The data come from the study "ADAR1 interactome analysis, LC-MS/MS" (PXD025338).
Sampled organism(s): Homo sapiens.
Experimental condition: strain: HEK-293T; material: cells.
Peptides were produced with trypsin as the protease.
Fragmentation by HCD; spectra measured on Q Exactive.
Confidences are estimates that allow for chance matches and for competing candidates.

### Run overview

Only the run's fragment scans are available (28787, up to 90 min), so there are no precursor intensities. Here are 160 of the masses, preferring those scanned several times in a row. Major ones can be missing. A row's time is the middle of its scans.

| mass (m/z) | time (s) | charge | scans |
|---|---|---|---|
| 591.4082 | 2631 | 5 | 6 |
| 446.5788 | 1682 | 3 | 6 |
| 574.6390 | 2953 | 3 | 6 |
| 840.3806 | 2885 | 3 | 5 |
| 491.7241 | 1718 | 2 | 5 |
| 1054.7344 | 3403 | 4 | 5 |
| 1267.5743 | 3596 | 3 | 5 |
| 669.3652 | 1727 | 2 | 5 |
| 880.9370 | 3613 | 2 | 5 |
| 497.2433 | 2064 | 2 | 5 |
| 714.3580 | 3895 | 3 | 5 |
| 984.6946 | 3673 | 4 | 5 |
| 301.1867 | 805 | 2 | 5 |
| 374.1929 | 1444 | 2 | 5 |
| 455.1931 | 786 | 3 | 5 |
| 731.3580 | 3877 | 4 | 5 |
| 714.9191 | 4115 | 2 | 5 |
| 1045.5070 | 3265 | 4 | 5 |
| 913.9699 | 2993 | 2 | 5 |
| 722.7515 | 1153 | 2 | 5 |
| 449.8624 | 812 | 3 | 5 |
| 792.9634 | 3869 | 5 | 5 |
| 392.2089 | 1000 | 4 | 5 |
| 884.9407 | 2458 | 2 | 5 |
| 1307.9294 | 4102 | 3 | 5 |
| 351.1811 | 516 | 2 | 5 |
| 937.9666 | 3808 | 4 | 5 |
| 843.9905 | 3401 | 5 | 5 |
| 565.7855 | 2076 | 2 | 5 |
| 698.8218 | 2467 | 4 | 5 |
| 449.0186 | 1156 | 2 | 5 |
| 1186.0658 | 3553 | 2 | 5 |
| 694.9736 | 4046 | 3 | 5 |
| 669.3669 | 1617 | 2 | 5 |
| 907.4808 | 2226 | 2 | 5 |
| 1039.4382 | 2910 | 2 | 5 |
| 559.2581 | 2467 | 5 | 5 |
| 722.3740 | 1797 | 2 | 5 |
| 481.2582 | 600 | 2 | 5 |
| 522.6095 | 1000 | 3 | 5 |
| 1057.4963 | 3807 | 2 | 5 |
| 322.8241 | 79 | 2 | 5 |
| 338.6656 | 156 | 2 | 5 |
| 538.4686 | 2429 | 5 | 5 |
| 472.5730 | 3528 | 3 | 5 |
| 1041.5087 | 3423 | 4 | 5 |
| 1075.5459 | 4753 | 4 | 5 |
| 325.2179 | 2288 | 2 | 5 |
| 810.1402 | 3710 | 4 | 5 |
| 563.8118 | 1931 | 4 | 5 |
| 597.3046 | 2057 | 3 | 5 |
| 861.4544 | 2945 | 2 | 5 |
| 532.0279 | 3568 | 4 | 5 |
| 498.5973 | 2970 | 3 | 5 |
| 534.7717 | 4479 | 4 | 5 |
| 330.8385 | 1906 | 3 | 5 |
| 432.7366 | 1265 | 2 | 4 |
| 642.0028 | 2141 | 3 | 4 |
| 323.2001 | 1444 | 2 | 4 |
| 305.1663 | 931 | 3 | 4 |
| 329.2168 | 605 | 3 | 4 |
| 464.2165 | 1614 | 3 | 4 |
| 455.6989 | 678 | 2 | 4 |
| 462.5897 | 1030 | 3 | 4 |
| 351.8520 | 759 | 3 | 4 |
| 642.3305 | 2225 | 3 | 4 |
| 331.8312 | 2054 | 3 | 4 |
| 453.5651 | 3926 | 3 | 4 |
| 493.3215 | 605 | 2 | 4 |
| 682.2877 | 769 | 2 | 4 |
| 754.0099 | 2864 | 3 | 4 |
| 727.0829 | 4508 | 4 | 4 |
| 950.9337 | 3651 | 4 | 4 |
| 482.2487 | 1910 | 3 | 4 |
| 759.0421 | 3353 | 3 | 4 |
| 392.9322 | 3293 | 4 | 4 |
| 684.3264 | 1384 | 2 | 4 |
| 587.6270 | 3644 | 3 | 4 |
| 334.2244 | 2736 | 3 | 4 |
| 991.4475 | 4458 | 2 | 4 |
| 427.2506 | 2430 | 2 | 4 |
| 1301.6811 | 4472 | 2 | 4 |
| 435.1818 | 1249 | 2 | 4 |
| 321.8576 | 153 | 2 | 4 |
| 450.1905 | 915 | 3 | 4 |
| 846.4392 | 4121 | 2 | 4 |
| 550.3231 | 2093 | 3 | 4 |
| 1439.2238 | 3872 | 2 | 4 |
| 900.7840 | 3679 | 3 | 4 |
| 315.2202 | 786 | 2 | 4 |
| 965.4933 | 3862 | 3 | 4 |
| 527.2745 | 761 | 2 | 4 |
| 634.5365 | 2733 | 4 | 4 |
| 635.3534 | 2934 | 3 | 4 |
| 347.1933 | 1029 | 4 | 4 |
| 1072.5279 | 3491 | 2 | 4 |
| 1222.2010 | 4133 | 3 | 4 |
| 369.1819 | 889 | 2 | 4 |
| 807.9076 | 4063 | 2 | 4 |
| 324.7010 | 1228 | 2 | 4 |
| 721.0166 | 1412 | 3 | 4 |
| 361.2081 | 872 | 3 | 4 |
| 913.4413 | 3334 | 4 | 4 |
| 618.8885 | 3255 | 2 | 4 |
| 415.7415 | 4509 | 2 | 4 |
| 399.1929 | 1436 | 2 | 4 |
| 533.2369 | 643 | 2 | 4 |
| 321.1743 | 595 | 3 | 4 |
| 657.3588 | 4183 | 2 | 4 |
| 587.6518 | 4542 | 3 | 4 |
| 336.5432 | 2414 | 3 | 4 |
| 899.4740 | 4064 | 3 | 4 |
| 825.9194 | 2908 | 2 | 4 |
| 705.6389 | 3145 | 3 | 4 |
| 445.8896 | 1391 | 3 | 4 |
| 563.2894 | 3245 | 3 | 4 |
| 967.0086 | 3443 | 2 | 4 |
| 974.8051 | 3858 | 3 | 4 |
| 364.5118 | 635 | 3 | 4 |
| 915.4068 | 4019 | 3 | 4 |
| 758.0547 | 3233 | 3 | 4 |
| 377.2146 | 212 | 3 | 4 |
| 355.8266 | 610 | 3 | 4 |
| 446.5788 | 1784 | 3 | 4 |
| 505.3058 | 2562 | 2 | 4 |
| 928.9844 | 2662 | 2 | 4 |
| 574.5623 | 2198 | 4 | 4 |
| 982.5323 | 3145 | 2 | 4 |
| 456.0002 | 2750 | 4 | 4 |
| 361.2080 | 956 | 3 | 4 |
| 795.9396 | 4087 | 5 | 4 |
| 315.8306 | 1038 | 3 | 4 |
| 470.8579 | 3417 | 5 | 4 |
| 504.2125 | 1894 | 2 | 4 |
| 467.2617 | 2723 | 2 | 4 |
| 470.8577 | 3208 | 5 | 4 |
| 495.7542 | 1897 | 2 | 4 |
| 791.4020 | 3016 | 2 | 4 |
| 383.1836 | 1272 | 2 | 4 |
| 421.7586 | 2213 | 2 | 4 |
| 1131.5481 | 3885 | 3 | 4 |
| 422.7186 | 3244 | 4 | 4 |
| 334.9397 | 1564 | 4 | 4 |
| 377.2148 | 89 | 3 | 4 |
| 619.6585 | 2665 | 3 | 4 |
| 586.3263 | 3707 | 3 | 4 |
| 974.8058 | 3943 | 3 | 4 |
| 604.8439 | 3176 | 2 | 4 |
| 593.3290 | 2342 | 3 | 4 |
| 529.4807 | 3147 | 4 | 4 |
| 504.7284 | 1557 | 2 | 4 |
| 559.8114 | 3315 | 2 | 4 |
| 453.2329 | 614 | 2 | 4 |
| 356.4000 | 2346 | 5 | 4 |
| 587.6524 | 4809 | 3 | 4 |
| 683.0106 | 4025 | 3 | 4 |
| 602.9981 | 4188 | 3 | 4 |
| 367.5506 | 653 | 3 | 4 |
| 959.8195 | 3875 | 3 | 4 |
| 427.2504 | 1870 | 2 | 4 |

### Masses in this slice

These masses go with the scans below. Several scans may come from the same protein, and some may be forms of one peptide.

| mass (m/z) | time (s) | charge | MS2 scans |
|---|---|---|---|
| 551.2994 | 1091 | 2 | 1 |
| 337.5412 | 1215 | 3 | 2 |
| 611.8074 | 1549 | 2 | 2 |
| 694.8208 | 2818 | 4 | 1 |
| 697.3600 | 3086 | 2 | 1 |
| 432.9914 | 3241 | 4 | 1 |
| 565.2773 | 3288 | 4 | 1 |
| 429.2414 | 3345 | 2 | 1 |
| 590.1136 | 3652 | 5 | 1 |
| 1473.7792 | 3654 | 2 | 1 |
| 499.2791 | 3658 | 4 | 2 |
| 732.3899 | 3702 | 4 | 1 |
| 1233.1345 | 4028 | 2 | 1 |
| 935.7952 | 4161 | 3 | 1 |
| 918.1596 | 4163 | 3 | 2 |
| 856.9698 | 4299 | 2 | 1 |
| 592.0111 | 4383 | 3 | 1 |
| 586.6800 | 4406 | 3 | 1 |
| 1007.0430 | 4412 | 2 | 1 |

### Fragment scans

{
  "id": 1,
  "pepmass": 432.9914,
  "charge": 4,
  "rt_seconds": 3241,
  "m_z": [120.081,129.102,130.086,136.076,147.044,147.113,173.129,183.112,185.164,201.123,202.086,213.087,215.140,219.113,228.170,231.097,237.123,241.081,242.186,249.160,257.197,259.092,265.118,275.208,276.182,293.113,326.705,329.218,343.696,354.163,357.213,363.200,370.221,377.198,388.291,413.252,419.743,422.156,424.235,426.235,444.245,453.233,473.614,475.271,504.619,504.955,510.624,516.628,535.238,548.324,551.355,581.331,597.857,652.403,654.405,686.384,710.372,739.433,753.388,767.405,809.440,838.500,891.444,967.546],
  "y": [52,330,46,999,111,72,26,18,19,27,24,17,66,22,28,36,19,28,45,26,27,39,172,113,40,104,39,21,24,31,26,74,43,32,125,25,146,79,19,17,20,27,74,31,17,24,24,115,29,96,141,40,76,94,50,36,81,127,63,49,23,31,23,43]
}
Assignments: y1 at 147.113 | y2 at 275.208 | y3 at 388.291 | y4 at 551.355 | y4++ at 276.182 | y5 at 652.403 | y5++ at 326.705 | y6 at 739.433 | y6++ at 370.221 | y7 at 838.500 | y8 at 967.546 | y9++ at 548.324 | y10++ at 597.857 | y11++ at 654.405 | b2 at 293.113 | b3 at 422.156 | b4 at 535.238 | b7 at 891.444 | y1-H2O at 129.102 | y1-NH3 at 130.086 | y2-H2O at 257.197 | y8-H2O++ at 475.271 | a2 at 265.118 | internal VK at 228.170 | internal EE-CO at 231.097 | internal EE-H2O at 241.081 | internal IK at 242.186 | internal EE at 259.092 | internal VKE at 357.213 | internal KEVS at 444.245 | imm. Y at 136.076
Assignment: YEEIVKEVSTYIKK (prob. 99%)

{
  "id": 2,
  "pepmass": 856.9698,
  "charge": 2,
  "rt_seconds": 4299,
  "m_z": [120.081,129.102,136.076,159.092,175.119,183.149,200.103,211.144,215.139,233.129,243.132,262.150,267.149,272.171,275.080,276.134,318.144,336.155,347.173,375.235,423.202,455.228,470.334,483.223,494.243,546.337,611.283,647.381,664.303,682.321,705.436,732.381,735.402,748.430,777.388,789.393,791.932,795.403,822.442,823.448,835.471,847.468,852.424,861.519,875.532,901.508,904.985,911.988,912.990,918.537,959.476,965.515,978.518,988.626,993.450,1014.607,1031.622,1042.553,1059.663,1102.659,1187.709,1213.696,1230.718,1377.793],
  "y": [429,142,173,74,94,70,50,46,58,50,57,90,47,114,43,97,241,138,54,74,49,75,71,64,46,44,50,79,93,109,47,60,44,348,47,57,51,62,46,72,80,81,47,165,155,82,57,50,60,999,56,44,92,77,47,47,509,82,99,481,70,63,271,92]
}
Assignments: y1 at 175.119 | y2 at 262.150 | y3 at 375.235 | y4 at 546.337 | y5 at 647.381 | y6 at 748.430 | y7 at 861.519 | y8 at 918.537 | y9 at 1031.622 | y10 at 1102.659 | y11 at 1230.718 | y12 at 1377.793 | b3 at 336.155 | b4 at 483.223 | b5 at 611.283 | b6 at 682.321 | b7 at 795.403 | b8 at 852.424 | b9 at 965.515 | y8-NH3 at 901.508 | y11-NH3 at 1213.696 | b3-H2O at 318.144 | b6-H2O at 664.303 | b7-H2O at 777.388 | a4 at 455.228 | internal QA at 200.103 | internal IT at 215.139 | internal FQ at 276.134 | internal FQA at 347.173 | internal FFQ at 423.202 | internal FFQA at 494.243 | imm. F at 120.081
Assignment: TSFFQALGITTK[Carbamyl]ISR (prob. 90%)

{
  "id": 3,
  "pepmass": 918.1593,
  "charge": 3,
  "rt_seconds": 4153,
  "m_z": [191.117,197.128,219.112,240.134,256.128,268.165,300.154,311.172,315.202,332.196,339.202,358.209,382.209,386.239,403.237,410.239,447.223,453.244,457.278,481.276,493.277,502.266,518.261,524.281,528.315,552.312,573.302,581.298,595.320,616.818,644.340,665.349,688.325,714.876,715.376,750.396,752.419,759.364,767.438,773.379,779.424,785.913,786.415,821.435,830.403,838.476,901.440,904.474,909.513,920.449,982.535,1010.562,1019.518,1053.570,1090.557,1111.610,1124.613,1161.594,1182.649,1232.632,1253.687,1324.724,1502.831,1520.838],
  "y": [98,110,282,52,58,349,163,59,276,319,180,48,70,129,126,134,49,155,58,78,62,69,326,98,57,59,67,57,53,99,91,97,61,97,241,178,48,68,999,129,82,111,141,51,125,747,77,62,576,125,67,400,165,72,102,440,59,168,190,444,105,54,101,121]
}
Assignments: y3 at 315.202 | y4 at 386.239 | y5 at 457.278 | y6 at 528.315 | y9 at 767.438 | y10 at 838.476 | y11 at 909.513 | y12 at 1010.562 | y13 at 1111.610 | y14 at 1182.649 | y15 at 1253.687 | y16 at 1324.724 | y18 at 1520.838 | b2 at 219.112 | b3 at 332.196 | b4 at 403.237 | b5 at 518.261 | b8 at 773.379 | b9 at 920.449 | b10 at 1019.518 | b11 at 1090.557 | b12 at 1161.594 | b13 at 1232.632 | y18-H2O at 1502.831 | y18-NH3++ at 752.419 | a2 at 191.117 | internal PV at 197.128 | internal AAP at 240.134 | internal PSA at 256.128 | internal APV at 268.165 | internal LAD at 300.154 | internal AAAP at 311.172 | internal AAPV at 339.202 | internal PAAAA at 382.209 | internal PVAAA at 410.239 | internal FLAD at 447.223 | internal PAAAAA at 453.244 | internal PSAFV at 502.266 | internal PSAFVA at 573.302
Assignment: AFLADPSAFVAAAPVAAATTAAPAAAAAPAK (prob. 99%)

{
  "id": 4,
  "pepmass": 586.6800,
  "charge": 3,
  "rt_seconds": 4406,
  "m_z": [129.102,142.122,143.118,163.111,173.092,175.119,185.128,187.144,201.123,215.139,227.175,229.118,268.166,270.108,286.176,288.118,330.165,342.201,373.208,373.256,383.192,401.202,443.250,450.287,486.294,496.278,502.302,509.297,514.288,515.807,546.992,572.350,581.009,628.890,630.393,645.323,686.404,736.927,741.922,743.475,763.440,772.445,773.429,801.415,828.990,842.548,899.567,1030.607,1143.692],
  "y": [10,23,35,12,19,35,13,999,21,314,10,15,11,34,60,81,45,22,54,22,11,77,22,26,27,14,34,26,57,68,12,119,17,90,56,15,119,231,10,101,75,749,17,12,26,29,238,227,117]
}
Assignments: y1 at 175.119 | y3 at 373.256 | y4 at 502.302 | y5 at 630.393 | y6 at 743.475 | y7 at 842.548 | y8 at 899.567 | y8++ at 450.287 | y9 at 1030.607 | y9++ at 515.807 | y10 at 1143.692 | y10++ at 572.350 | y11++ at 628.890 | y12++ at 686.404 | y13++ at 736.927 | y14++ at 772.445 | y15++ at 828.990 | b2 at 215.139 | b3 at 286.176 | y14-H2O++ at 763.440 | b3-H2O at 268.166 | a2 at 187.144 | internal AT at 173.092 | internal LA at 185.128 | internal DI-CO at 201.123 | internal IL at 227.175 | internal DI at 229.118 | internal ATD-H2O at 270.108 | internal ATD at 288.118 | internal TDI at 330.165 | internal DIL at 342.201 | internal LATD at 401.202 | internal TDIL at 443.250
Assignment: TLATDILMGVLKEVVR (prob. 99%)

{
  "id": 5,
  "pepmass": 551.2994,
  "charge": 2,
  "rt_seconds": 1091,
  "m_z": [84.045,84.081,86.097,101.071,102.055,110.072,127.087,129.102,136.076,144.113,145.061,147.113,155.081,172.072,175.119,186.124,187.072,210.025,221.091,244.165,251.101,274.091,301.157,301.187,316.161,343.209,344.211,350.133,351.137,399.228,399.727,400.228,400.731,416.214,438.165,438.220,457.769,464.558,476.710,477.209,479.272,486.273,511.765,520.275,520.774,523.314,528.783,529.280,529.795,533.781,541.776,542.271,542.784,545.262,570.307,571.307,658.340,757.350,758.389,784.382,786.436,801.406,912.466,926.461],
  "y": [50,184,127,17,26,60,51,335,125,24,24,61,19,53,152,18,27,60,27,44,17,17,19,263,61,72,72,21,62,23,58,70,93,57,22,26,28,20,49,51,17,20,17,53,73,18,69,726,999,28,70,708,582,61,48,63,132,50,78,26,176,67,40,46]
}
Assignments: y1 at 147.113 | y2 at 244.165 | y3 at 301.187 | y4 at 416.214 | y5 at 545.262 | y6 at 658.340 | y7 at 786.436 | y8++ at 479.272 | b2 at 145.061 | b3 at 316.161 | b7 at 801.406 | y1-H2O at 129.102 | b7-NH3 at 784.382 | precursor-NH3++ at 542.784 | imm. E-H2O at 84.045 | imm. K-NH3 at 84.081 | imm. L/I at 86.097 | imm. E at 102.055
Assignment: SGK[Carbamyl]KLEDGPK (prob. 70%) or [Carbamyl]-SGKKLEDGPK (prob. 20%)

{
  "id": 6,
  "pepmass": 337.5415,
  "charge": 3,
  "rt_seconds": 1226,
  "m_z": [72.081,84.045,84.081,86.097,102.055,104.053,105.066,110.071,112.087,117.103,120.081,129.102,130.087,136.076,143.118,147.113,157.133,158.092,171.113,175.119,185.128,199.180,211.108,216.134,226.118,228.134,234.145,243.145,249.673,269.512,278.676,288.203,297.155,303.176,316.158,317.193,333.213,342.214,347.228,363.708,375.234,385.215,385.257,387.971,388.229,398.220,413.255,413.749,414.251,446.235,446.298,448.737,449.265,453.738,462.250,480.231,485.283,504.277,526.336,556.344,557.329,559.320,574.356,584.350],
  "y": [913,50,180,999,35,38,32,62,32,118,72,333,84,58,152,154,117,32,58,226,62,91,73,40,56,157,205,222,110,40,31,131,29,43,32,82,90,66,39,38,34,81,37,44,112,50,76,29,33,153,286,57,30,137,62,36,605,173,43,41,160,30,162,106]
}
Assignments: y1 at 175.119 | y3 at 317.193 | y4 at 388.229 | y5 at 485.283 | y5++ at 243.145 | y6 at 584.350 | y8++ at 413.749 | y9++ at 449.265 | b2 at 185.128 | b5 at 526.336 | y1-NH3 at 158.092 | a2 at 157.133 | internal NKV at 342.214 | imm. V at 72.081 | imm. K-NH3 at 84.081 | imm. L/I at 86.097 | imm. R-NH3 at 112.087
Assignment: LANKVPAAAR (prob. 99%)

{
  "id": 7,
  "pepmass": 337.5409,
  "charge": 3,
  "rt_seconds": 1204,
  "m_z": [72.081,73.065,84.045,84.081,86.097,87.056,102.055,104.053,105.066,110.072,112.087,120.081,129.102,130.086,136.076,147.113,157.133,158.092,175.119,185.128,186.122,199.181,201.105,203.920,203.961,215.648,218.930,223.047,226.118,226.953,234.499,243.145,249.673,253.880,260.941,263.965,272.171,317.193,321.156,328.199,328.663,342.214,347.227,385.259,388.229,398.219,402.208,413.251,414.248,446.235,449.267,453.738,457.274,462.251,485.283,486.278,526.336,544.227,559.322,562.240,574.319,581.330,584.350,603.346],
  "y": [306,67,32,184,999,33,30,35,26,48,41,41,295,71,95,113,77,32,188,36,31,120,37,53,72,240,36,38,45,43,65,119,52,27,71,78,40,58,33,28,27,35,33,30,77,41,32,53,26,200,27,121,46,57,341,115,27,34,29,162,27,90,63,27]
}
Same precursor as scan 6 and at about the same time. The peaks in common include that scan's b5, y1, y3, y4, y5, y5++, y6 and y9++.
Assignments: y1 at 175.119 | y3 at 317.193 | y4 at 388.229 | y5 at 485.283 | y5++ at 243.145 | y6 at 584.350 | y9++ at 449.267 | b2 at 185.128 | b5 at 526.336 | y1-NH3 at 158.092 | a2 at 157.133 | internal NKV at 342.214 | internal ANKV at 413.251 | imm. V at 72.081 | imm. K-NH3 at 84.081 | imm. L/I at 86.097 | imm. N at 87.056 | imm. R-NH3 at 112.087
Assignment: LANKVPAAAR (prob. 99%)

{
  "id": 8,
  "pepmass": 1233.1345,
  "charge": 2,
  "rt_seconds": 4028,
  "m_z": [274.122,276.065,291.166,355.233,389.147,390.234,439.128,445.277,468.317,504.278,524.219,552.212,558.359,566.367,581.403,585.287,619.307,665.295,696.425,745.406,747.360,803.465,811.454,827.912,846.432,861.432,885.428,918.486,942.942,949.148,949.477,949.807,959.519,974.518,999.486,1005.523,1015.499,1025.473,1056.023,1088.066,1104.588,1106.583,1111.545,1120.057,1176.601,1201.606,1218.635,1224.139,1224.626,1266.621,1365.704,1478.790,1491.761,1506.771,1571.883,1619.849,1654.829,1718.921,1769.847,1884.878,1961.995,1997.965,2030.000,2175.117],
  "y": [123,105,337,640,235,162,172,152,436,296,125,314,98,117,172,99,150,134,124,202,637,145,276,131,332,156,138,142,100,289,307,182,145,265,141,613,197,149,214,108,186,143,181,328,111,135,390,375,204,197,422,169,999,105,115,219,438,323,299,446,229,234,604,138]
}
Assignments: y3 at 291.166 | y4 at 390.234 | y5 at 504.278 | y6 at 619.307 | y8 at 747.360 | y9 at 846.432 | y10 at 959.519 | y11 at 1106.583 | y12 at 1266.621 | y14 at 1491.761 | y15 at 1654.829 | y15++ at 827.912 | y16 at 1769.847 | y16++ at 885.428 | y17 at 1884.878 | y17++ at 942.942 | y18 at 1997.965 | y18++ at 999.486 | y19++ at 1056.023 | y20++ at 1120.057 | y21++ at 1176.601 | b3 at 355.233 | b4 at 468.317 | b5 at 581.403 | b6 at 696.425 | b7 at 811.454 | b8 at 974.518 | b12 at 1506.771 | b13 at 1619.849 | b14 at 1718.921 | b17 at 1961.995 | b19 at 2175.117 | b19++ at 1088.066 | y20-NH3++ at 1111.545 | precursor-H2O++ at 1224.139 | precursor-NH3++ at 1224.626 | internal PKC[Carbamidomethyl]FIV at 745.406
Assignment: IIQLLDDYPKC[Carbamidomethyl]FIVGADNVGSK (prob. 90%)

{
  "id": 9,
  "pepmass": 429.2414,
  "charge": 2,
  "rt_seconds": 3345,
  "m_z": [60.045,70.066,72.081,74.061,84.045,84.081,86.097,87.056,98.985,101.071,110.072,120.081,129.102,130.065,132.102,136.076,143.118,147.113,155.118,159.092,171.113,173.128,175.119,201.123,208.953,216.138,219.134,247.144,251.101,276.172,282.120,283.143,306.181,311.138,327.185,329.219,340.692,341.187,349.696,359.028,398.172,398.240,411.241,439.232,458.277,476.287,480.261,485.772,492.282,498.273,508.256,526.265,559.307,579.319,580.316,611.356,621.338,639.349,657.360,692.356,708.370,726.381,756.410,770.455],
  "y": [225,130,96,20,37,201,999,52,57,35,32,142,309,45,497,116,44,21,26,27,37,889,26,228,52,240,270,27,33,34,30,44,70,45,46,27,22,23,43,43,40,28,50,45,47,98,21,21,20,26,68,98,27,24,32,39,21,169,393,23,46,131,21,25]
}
Assignments: y1 at 132.102 | y2 at 219.134 | y5 at 657.360 | b2 at 201.123 | b3 at 329.219 | b4 at 476.287 | b5 at 639.349 | b6 at 726.381 | b4-H2O at 458.277 | b5-H2O at 621.338 | b6-H2O at 708.370 | a1 at 60.045 | a2 at 173.128 | a5 at 611.356 | internal YS at 251.101 | internal KF at 276.172 | internal FY-CO at 283.143 | internal FY at 311.138 | internal FYS at 398.172 | internal KFY at 439.232 | internal KFYS at 526.265 | imm. K-NH3 at 84.081 | imm. L/I at 86.097 | imm. F at 120.081 | imm. Y at 136.076
Assignment: SLKFYSL (prob. 99%)

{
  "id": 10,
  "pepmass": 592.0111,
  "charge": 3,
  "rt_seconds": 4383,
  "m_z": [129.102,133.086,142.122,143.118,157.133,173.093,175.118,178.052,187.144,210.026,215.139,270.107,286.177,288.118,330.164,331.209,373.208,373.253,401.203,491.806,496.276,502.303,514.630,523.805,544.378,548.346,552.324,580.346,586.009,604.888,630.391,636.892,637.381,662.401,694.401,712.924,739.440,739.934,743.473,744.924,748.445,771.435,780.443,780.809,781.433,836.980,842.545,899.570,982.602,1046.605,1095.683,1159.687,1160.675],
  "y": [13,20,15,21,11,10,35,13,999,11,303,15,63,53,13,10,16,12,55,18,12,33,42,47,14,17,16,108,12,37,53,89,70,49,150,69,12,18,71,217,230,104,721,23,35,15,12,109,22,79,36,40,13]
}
Compared with scan 4, this peptide measures about 15.99 Da heavier. The peaks in common include scan 4's b3, y1, y3, y4, y5, y6, y7 and y8. Moved by the same mass, divided by the ion's charge: scan 4's y9 to 1046.605, y9++ to 523.805, y10 to 1159.687, y10++ to 580.346, y11++ to 636.892.
Assignments: y1 at 175.118 | y3 at 373.253 | y4 at 502.303 | y5 at 630.391 | y6 at 743.473 | y7 at 842.545 | y8 at 899.570 | y9 at 1046.605 | y9++ at 523.805 | y10 at 1159.687 | y10++ at 580.346 | y11++ at 636.892 | y12++ at 694.401 | y13++ at 744.924 | y14++ at 780.443 | y15++ at 836.980 | b2 at 215.139 | b3 at 286.177 | y9-CH4SO at 982.602 | y9-CH4SO++ at 491.806 | y10-CH4SO at 1095.683 | y10-CH4SO++ at 548.346 | y11-CH4SO++ at 604.888 | y12-CH4SO++ at 662.401 | y13-CH4SO++ at 712.924 | y14-CH4SO++ at 748.445 | y14-H2O++ at 771.435 | a2 at 187.144 | precursor-H2O+++ at 586.009 | internal AT at 173.093 | internal ATD-H2O at 270.107 | internal ATD at 288.118 | internal TDI at 330.164 | internal LATD at 401.203
Assignment: TLATDILM[Oxidation]GVLKEVVR (prob. 99%)

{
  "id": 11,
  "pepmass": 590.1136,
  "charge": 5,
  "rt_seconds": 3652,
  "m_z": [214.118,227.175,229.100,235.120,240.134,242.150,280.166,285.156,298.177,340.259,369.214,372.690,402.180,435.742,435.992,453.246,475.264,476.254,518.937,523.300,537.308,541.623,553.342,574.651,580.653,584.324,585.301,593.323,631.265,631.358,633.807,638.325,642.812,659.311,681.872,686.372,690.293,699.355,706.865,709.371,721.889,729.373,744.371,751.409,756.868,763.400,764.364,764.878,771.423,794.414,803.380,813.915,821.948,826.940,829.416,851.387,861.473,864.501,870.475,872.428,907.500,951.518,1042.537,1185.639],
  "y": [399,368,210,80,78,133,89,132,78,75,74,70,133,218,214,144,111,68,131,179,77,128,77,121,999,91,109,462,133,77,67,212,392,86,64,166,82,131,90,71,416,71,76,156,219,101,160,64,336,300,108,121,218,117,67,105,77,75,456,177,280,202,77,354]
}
Assignments: y4 at 523.300 | y5 at 638.325 | y6 at 751.409 | y7 at 864.501 | y8 at 951.518 | y10 at 1185.639 | y10++ at 593.323 | y12++ at 686.372 | y13++ at 721.889 | y14++ at 771.423 | y15++ at 821.948 | y16++ at 870.475 | y16+++ at 580.653 | b2 at 214.118 | b3 at 285.156 | b7 at 744.371 | b8 at 872.428 | b10 at 1042.537 | y16-H2O++ at 861.473 | b5-H2O at 453.246 | internal II at 227.175 | internal PH at 235.120 | internal LQ at 242.150 | internal PTV-H2O at 280.166 | internal PTV at 298.177 | internal PTVA at 369.214 | internal C[Carbamidomethyl]LQ at 402.180
Assignment: NVASVC[Carbamidomethyl]LQIGYPTVASVPHSIIN[Deamidated]GYKR with an M+2 precursor (prob. 70%) or other (prob. 30%)

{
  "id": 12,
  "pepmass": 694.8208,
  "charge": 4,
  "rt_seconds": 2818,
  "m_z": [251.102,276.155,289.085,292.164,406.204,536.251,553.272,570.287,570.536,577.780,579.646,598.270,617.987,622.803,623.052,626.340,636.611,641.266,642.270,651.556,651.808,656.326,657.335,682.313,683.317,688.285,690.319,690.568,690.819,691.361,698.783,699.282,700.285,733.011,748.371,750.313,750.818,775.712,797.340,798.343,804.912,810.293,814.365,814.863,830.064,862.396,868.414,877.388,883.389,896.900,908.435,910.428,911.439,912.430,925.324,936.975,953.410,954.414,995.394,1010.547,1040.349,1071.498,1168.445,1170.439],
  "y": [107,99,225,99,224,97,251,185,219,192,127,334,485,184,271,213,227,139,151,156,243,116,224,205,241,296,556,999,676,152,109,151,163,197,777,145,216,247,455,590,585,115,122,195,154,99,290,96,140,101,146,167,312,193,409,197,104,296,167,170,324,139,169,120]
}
Assignments: no assignments
Assignment: no confident match

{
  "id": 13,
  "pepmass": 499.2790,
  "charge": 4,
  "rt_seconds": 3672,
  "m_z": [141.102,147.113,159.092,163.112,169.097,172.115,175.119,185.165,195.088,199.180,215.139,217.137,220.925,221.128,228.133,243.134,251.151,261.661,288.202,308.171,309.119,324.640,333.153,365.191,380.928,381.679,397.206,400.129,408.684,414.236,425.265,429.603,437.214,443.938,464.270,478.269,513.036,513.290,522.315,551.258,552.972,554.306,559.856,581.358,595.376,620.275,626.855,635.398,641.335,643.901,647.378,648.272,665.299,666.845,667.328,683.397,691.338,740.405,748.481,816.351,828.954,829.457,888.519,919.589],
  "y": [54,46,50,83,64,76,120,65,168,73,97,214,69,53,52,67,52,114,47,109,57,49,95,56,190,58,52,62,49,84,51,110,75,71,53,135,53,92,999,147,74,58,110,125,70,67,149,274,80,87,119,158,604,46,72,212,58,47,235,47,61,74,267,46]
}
Assignments: y1 at 175.119 | y2 at 288.202 | y3 at 425.265 | y4 at 522.315 | y4++ at 261.661 | y5 at 635.398 | y6 at 748.481 | y7 at 919.589 | y9++ at 581.358 | y11+++ at 443.938 | b2 at 195.088 | b3 at 308.171 | b4 at 437.214 | b5 at 551.258 | b6 at 665.299 | b6++ at 333.153 | b7++ at 381.679 | b6-NH3 at 648.272 | b6-NH3++ at 324.640 | b8-NH3++ at 408.684 | internal PA-CO at 141.102 | internal PA at 169.097 | internal LE-CO at 215.139 | internal LE at 243.134 | internal HL at 251.151 | internal LEK[Carbamyl] at 414.236
Assignment: GHLENNPALEK[Carbamyl]LLPHIR (prob. 90%)

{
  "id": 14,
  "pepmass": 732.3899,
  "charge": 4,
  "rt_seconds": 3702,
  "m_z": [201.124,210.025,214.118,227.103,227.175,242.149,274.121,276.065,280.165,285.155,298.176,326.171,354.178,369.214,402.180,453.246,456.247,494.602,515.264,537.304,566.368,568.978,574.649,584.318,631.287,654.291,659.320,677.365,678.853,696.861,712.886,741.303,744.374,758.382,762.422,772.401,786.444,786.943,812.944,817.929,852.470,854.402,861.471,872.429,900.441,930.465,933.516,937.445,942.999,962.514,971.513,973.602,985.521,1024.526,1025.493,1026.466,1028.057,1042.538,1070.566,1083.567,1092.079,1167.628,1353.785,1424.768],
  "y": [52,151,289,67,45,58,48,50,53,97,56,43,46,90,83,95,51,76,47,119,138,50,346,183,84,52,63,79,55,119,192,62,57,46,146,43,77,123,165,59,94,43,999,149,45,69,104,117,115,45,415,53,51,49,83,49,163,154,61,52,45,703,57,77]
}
Assignments: y8 at 933.516 | y9 at 1070.566 | y10 at 1167.628 | y10++ at 584.318 | y12++ at 677.365 | y13 at 1424.768 | y13++ at 712.886 | y14++ at 762.422 | y15++ at 812.944 | y16++ at 861.471 | y16+++ at 574.649 | y17++ at 942.999 | y18++ at 971.513 | y19++ at 1028.057 | y20++ at 1092.079 | b2 at 214.118 | b3 at 285.155 | b6 at 631.287 | b7 at 744.374 | b8 at 872.429 | b9 at 985.521 | b10 at 1042.538 | y18-H2O++ at 962.514 | y20-NH3++ at 1083.567 | b4-H2O at 354.178 | b5-H2O at 453.246 | b10-H2O at 1024.526 | internal TV at 201.124 | internal II at 227.175 | internal LQ at 242.149 | internal C[Carbamidomethyl]L at 274.121 | internal PTV-H2O at 280.165 | internal PTV at 298.176 | internal PTVA at 369.214 | internal C[Carbamidomethyl]LQ at 402.180 | internal PTVAS at 456.247 | internal C[Carbamidomethyl]LQI at 515.264
Assignment: NVASVC[Carbamidomethyl]LQIGYPTVASVPHSIIN[Ammonia-loss]GYKR (prob. 65%) or other (prob. 35%)

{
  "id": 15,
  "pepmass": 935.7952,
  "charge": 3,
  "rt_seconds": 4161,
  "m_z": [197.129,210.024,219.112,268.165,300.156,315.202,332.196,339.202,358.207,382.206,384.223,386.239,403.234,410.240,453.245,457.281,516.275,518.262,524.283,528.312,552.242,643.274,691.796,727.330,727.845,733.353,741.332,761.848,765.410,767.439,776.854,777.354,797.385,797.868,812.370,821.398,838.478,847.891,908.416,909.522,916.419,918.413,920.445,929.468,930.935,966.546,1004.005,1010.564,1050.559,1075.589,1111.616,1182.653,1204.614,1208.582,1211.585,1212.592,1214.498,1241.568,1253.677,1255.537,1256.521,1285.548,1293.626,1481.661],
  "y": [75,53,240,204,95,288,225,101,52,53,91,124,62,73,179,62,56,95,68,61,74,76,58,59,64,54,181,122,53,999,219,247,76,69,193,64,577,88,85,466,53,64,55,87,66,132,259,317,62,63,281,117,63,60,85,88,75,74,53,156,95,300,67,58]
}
Assignments: no assignments
Assignment: no confident match

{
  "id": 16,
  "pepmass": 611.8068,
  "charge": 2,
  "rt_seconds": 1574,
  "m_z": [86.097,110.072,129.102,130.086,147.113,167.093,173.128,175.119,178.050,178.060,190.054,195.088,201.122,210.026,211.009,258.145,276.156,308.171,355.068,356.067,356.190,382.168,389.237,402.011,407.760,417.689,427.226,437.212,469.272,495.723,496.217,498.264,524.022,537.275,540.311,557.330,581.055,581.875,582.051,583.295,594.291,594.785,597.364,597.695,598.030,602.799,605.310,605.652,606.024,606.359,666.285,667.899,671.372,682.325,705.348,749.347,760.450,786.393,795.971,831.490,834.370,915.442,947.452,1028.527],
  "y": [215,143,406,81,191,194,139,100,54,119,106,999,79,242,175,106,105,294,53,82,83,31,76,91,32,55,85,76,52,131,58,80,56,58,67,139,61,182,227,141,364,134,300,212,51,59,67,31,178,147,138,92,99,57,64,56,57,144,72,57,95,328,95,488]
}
Compared with scan 13, this peptide measures about 771.49 Da lighter. Recurring here: scan 13's b2, b3 and b4.
Assignments: y1 at 147.113 | y2 at 276.156 | y3 at 389.237 | y5 at 557.330 | y6 at 671.372 | y7 at 786.393 | y8 at 915.442 | y9 at 1028.527 | y10++ at 583.295 | b2 at 195.088 | b3 at 308.171 | b4 at 437.212 | b6 at 666.285 | b7++ at 382.168 | b8 at 834.370 | b8++ at 417.689 | b9 at 947.452 | y1-H2O at 129.102 | y1-NH3 at 130.086 | y2-H2O at 258.145 | y5-NH3 at 540.311 | a2 at 167.093 | precursor-H2O++ at 602.799 | imm. L/I at 86.097 | imm. H at 110.072
Assignment: GHLEN[Deamidated]NPALEK (prob. 85%) or GHLENN[Deamidated]PALEK (prob. 10%)

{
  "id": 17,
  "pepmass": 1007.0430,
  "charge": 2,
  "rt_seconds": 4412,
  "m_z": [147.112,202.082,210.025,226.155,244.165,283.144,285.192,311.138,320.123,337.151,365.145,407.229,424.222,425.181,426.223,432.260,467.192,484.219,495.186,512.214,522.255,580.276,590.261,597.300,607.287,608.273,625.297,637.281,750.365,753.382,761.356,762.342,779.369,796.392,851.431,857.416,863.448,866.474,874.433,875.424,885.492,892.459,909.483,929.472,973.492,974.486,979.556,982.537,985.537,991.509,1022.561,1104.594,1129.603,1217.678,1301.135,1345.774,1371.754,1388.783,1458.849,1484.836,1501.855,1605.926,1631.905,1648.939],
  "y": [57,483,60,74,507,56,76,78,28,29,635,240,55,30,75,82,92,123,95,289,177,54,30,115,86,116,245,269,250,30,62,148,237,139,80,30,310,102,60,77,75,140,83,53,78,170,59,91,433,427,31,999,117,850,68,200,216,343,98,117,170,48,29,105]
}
Assignments: y1 at 147.112 | y2 at 244.165 | y3 at 407.229 | y4 at 522.255 | y5 at 637.281 | y6 at 750.365 | y7 at 863.448 | y8 at 991.509 | y9 at 1104.594 | y10 at 1217.678 | y11 at 1388.783 | y12 at 1501.855 | y13 at 1648.939 | b2 at 202.082 | b3 at 365.145 | b4 at 512.214 | b5 at 625.297 | b6 at 796.392 | b7 at 909.483 | b8 at 1022.561 | y2-H2O at 226.155 | y8-H2O at 973.492 | y8-NH3 at 974.486 | y11-NH3 at 1371.754 | y12-NH3 at 1484.836 | y13-NH3 at 1631.905 | b4-NH3 at 495.186 | b5-H2O at 607.287 | b5-NH3 at 608.273 | b6-NH3 at 779.369 | b7-NH3 at 892.459 | a3 at 337.151 | a4 at 484.219 | a5 at 597.300 | internal YF-CO at 283.144 | internal LK[Carbamyl] at 285.192 | internal YF at 311.138 | internal YFL at 424.222 | internal NYF at 425.181 | internal FLK[Carbamyl] at 432.260
Assignment: SNYFLK[Carbamyl]IIQLLDDYPK (prob. 90%)

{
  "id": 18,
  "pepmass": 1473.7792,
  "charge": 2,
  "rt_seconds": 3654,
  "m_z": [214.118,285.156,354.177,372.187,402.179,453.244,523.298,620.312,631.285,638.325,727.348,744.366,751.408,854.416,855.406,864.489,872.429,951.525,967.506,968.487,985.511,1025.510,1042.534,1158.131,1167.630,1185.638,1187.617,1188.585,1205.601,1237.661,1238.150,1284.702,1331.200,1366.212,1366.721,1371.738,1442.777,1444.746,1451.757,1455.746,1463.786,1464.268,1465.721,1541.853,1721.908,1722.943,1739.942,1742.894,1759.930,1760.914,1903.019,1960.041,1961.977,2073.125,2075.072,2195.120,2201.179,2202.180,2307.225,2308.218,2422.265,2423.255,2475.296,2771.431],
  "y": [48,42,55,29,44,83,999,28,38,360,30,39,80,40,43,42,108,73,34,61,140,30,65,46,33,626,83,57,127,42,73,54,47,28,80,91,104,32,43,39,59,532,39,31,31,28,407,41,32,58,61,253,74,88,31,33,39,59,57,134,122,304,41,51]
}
Assignments: y4 at 523.298 | y5 at 638.325 | y6 at 751.408 | y7 at 864.489 | y8 at 951.525 | y10 at 1185.638 | y11 at 1284.702 | y12 at 1371.738 | y13 at 1442.777 | y14 at 1541.853 | y16 at 1739.942 | y17 at 1903.019 | y18 at 1960.041 | y19 at 2073.125 | y20 at 2201.179 | y22++ at 1237.661 | y25++ at 1366.212 | b2 at 214.118 | b3 at 285.156 | b4 at 372.187 | b6 at 631.285 | b7 at 744.366 | b8 at 872.429 | b9 at 985.511 | b10 at 1042.534 | b11 at 1205.601 | b22 at 2307.225 | b23 at 2422.265 | y10-H2O at 1167.630 | y16-H2O at 1721.908 | b4-H2O at 354.177 | b5-H2O at 453.244 | b7-NH3 at 727.348 | b8-H2O at 854.416 | b8-NH3 at 855.406 | b9-H2O at 967.506 | b9-NH3 at 968.487 | b10-NH3 at 1025.510 | b11-NH3 at 1188.585 | b17-NH3 at 1742.894 | precursor-H2O++ at 1463.786 | precursor-NH3++ at 1464.268 | internal C[Carbamidomethyl]LQ at 402.179 | y25++ isotope at 1366.721 | y20 isotope at 2202.180 | b22 isotope at 2308.218 | b23 isotope at 2423.255
Assignment: NVASVC[Carbamidomethyl]LQIGYPTVASVPHSIIN[Deamidated]GYKR with an M+2 precursor (prob. 90%)

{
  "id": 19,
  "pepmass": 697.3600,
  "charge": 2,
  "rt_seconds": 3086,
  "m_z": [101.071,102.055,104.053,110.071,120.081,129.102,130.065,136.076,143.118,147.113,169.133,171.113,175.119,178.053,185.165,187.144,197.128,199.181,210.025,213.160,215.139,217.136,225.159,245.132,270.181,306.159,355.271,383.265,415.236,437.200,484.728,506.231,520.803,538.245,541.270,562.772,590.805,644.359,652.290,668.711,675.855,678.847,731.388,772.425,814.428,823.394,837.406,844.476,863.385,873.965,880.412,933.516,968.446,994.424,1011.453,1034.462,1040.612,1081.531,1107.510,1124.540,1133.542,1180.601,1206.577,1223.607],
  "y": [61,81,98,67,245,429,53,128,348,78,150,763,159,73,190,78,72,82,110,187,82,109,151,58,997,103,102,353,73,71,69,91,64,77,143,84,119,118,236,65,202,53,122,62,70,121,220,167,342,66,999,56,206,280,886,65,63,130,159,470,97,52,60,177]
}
Assignments: y1 at 175.119 | y2 at 306.159 | y3 at 437.200 | y4 at 538.245 | y5 at 652.290 | y6 at 823.394 | y7 at 880.412 | y8 at 1011.453 | y8++ at 506.231 | y9 at 1124.540 | y9++ at 562.772 | y10 at 1223.607 | b2 at 171.113 | b3 at 270.181 | b4 at 383.265 | y7-NH3 at 863.385 | y8-NH3 at 994.424 | y9-NH3 at 1107.510 | y10-NH3 at 1206.577 | a2 at 143.118 | a4 at 355.271 | internal VL-CO at 185.165 | internal VL at 213.160 | internal LM-CO at 217.136 | internal LM at 245.132 | imm. M at 104.053
Assignment: AVVLMGK[Carbamyl]NTMMR (prob. 90%)

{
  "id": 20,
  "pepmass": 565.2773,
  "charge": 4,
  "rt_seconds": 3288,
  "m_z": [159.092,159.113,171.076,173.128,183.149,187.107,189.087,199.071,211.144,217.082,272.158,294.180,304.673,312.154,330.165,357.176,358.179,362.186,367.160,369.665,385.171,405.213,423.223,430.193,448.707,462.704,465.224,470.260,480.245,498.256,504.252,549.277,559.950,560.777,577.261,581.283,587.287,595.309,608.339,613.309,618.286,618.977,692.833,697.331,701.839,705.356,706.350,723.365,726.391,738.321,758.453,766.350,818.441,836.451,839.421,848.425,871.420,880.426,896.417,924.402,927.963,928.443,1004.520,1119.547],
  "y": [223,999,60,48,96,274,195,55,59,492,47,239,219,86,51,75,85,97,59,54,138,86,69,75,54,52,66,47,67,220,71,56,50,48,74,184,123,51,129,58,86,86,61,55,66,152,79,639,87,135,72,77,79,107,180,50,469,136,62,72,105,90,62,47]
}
Assignments: no assignments
Assignment: unidentified

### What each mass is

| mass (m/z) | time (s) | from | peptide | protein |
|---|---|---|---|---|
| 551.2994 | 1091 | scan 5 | SGK[Carbamyl]KLEDGPK (site uncertain) | EEF1A1 (or a close relative) |
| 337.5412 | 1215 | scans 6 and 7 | LANKVPAAAR | RPLP0 (or a close relative) |
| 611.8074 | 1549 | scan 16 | GHLEN[Deamidated]NPALEK (site uncertain) | RPLP0 (or a close relative) |
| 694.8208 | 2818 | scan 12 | unknown | - |
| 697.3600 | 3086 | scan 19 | AVVLMGK[Carbamyl]NTMMR | RPLP0 |
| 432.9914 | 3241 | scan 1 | YEEIVKEVSTYIKK | EEF1A1 (or a close relative) |
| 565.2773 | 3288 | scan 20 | unknown | - |
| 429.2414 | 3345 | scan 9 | SLKFYSL | PRPF19 |
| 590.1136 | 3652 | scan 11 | NVASVC[Carbamidomethyl]LQIGYPTVASVPHSIIN[Deamidated]GYKR with an M+2 precursor (uncertain) | RPLP0, if the peptide is right |
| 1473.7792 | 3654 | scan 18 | NVASVC[Carbamidomethyl]LQIGYPTVASVPHSIIN[Deamidated]GYKR with an M+2 precursor | RPLP0 |
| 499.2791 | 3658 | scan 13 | GHLENNPALEK[Carbamyl]LLPHIR | RPLP0 |
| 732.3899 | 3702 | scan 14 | NVASVC[Carbamidomethyl]LQIGYPTVASVPHSIIN[Ammonia-loss]GYKR (uncertain) | RPLP0, if the peptide is right |
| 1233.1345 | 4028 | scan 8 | IIQLLDDYPKC[Carbamidomethyl]FIVGADNVGSK | RPLP0 (or a close relative) |
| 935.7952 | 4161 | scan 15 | unknown | - |
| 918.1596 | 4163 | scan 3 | AFLADPSAFVAAAPVAAATTAAPAAAAAPAK | RPLP0 |
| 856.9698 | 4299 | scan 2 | TSFFQALGITTK[Carbamyl]ISR | RPLP0 (or a close relative) |
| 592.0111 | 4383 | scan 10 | TLATDILM[Oxidation]GVLKEVVR | DHX15 |
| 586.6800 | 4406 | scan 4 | TLATDILMGVLKEVVR | DHX15 |
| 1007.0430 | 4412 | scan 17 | SNYFLK[Carbamyl]IIQLLDDYPK | RPLP0 (or a close relative) |

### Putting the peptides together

- Scans 1 and 5: 2 peptides of Elongation factor 1-alpha 1 (EEF1A1, P68104). These scans cover residues 167-180 and 383-392 of its 462 residues. Each could also come from a close relative.
- Scans 2, 3, 6, 7, 8, 13, 16, 17, 18 and 19: 9 peptides of Large ribosomal subunit protein uL10 (RPLP0, P05388). These scans cover residues 11-38, 51-62, 67-83, 103-112, 135-149, 221-247 and 267-297 of its 317 residues. 5 of the peptides could also come from a close relative. Scans 11 and 14 may belong here too.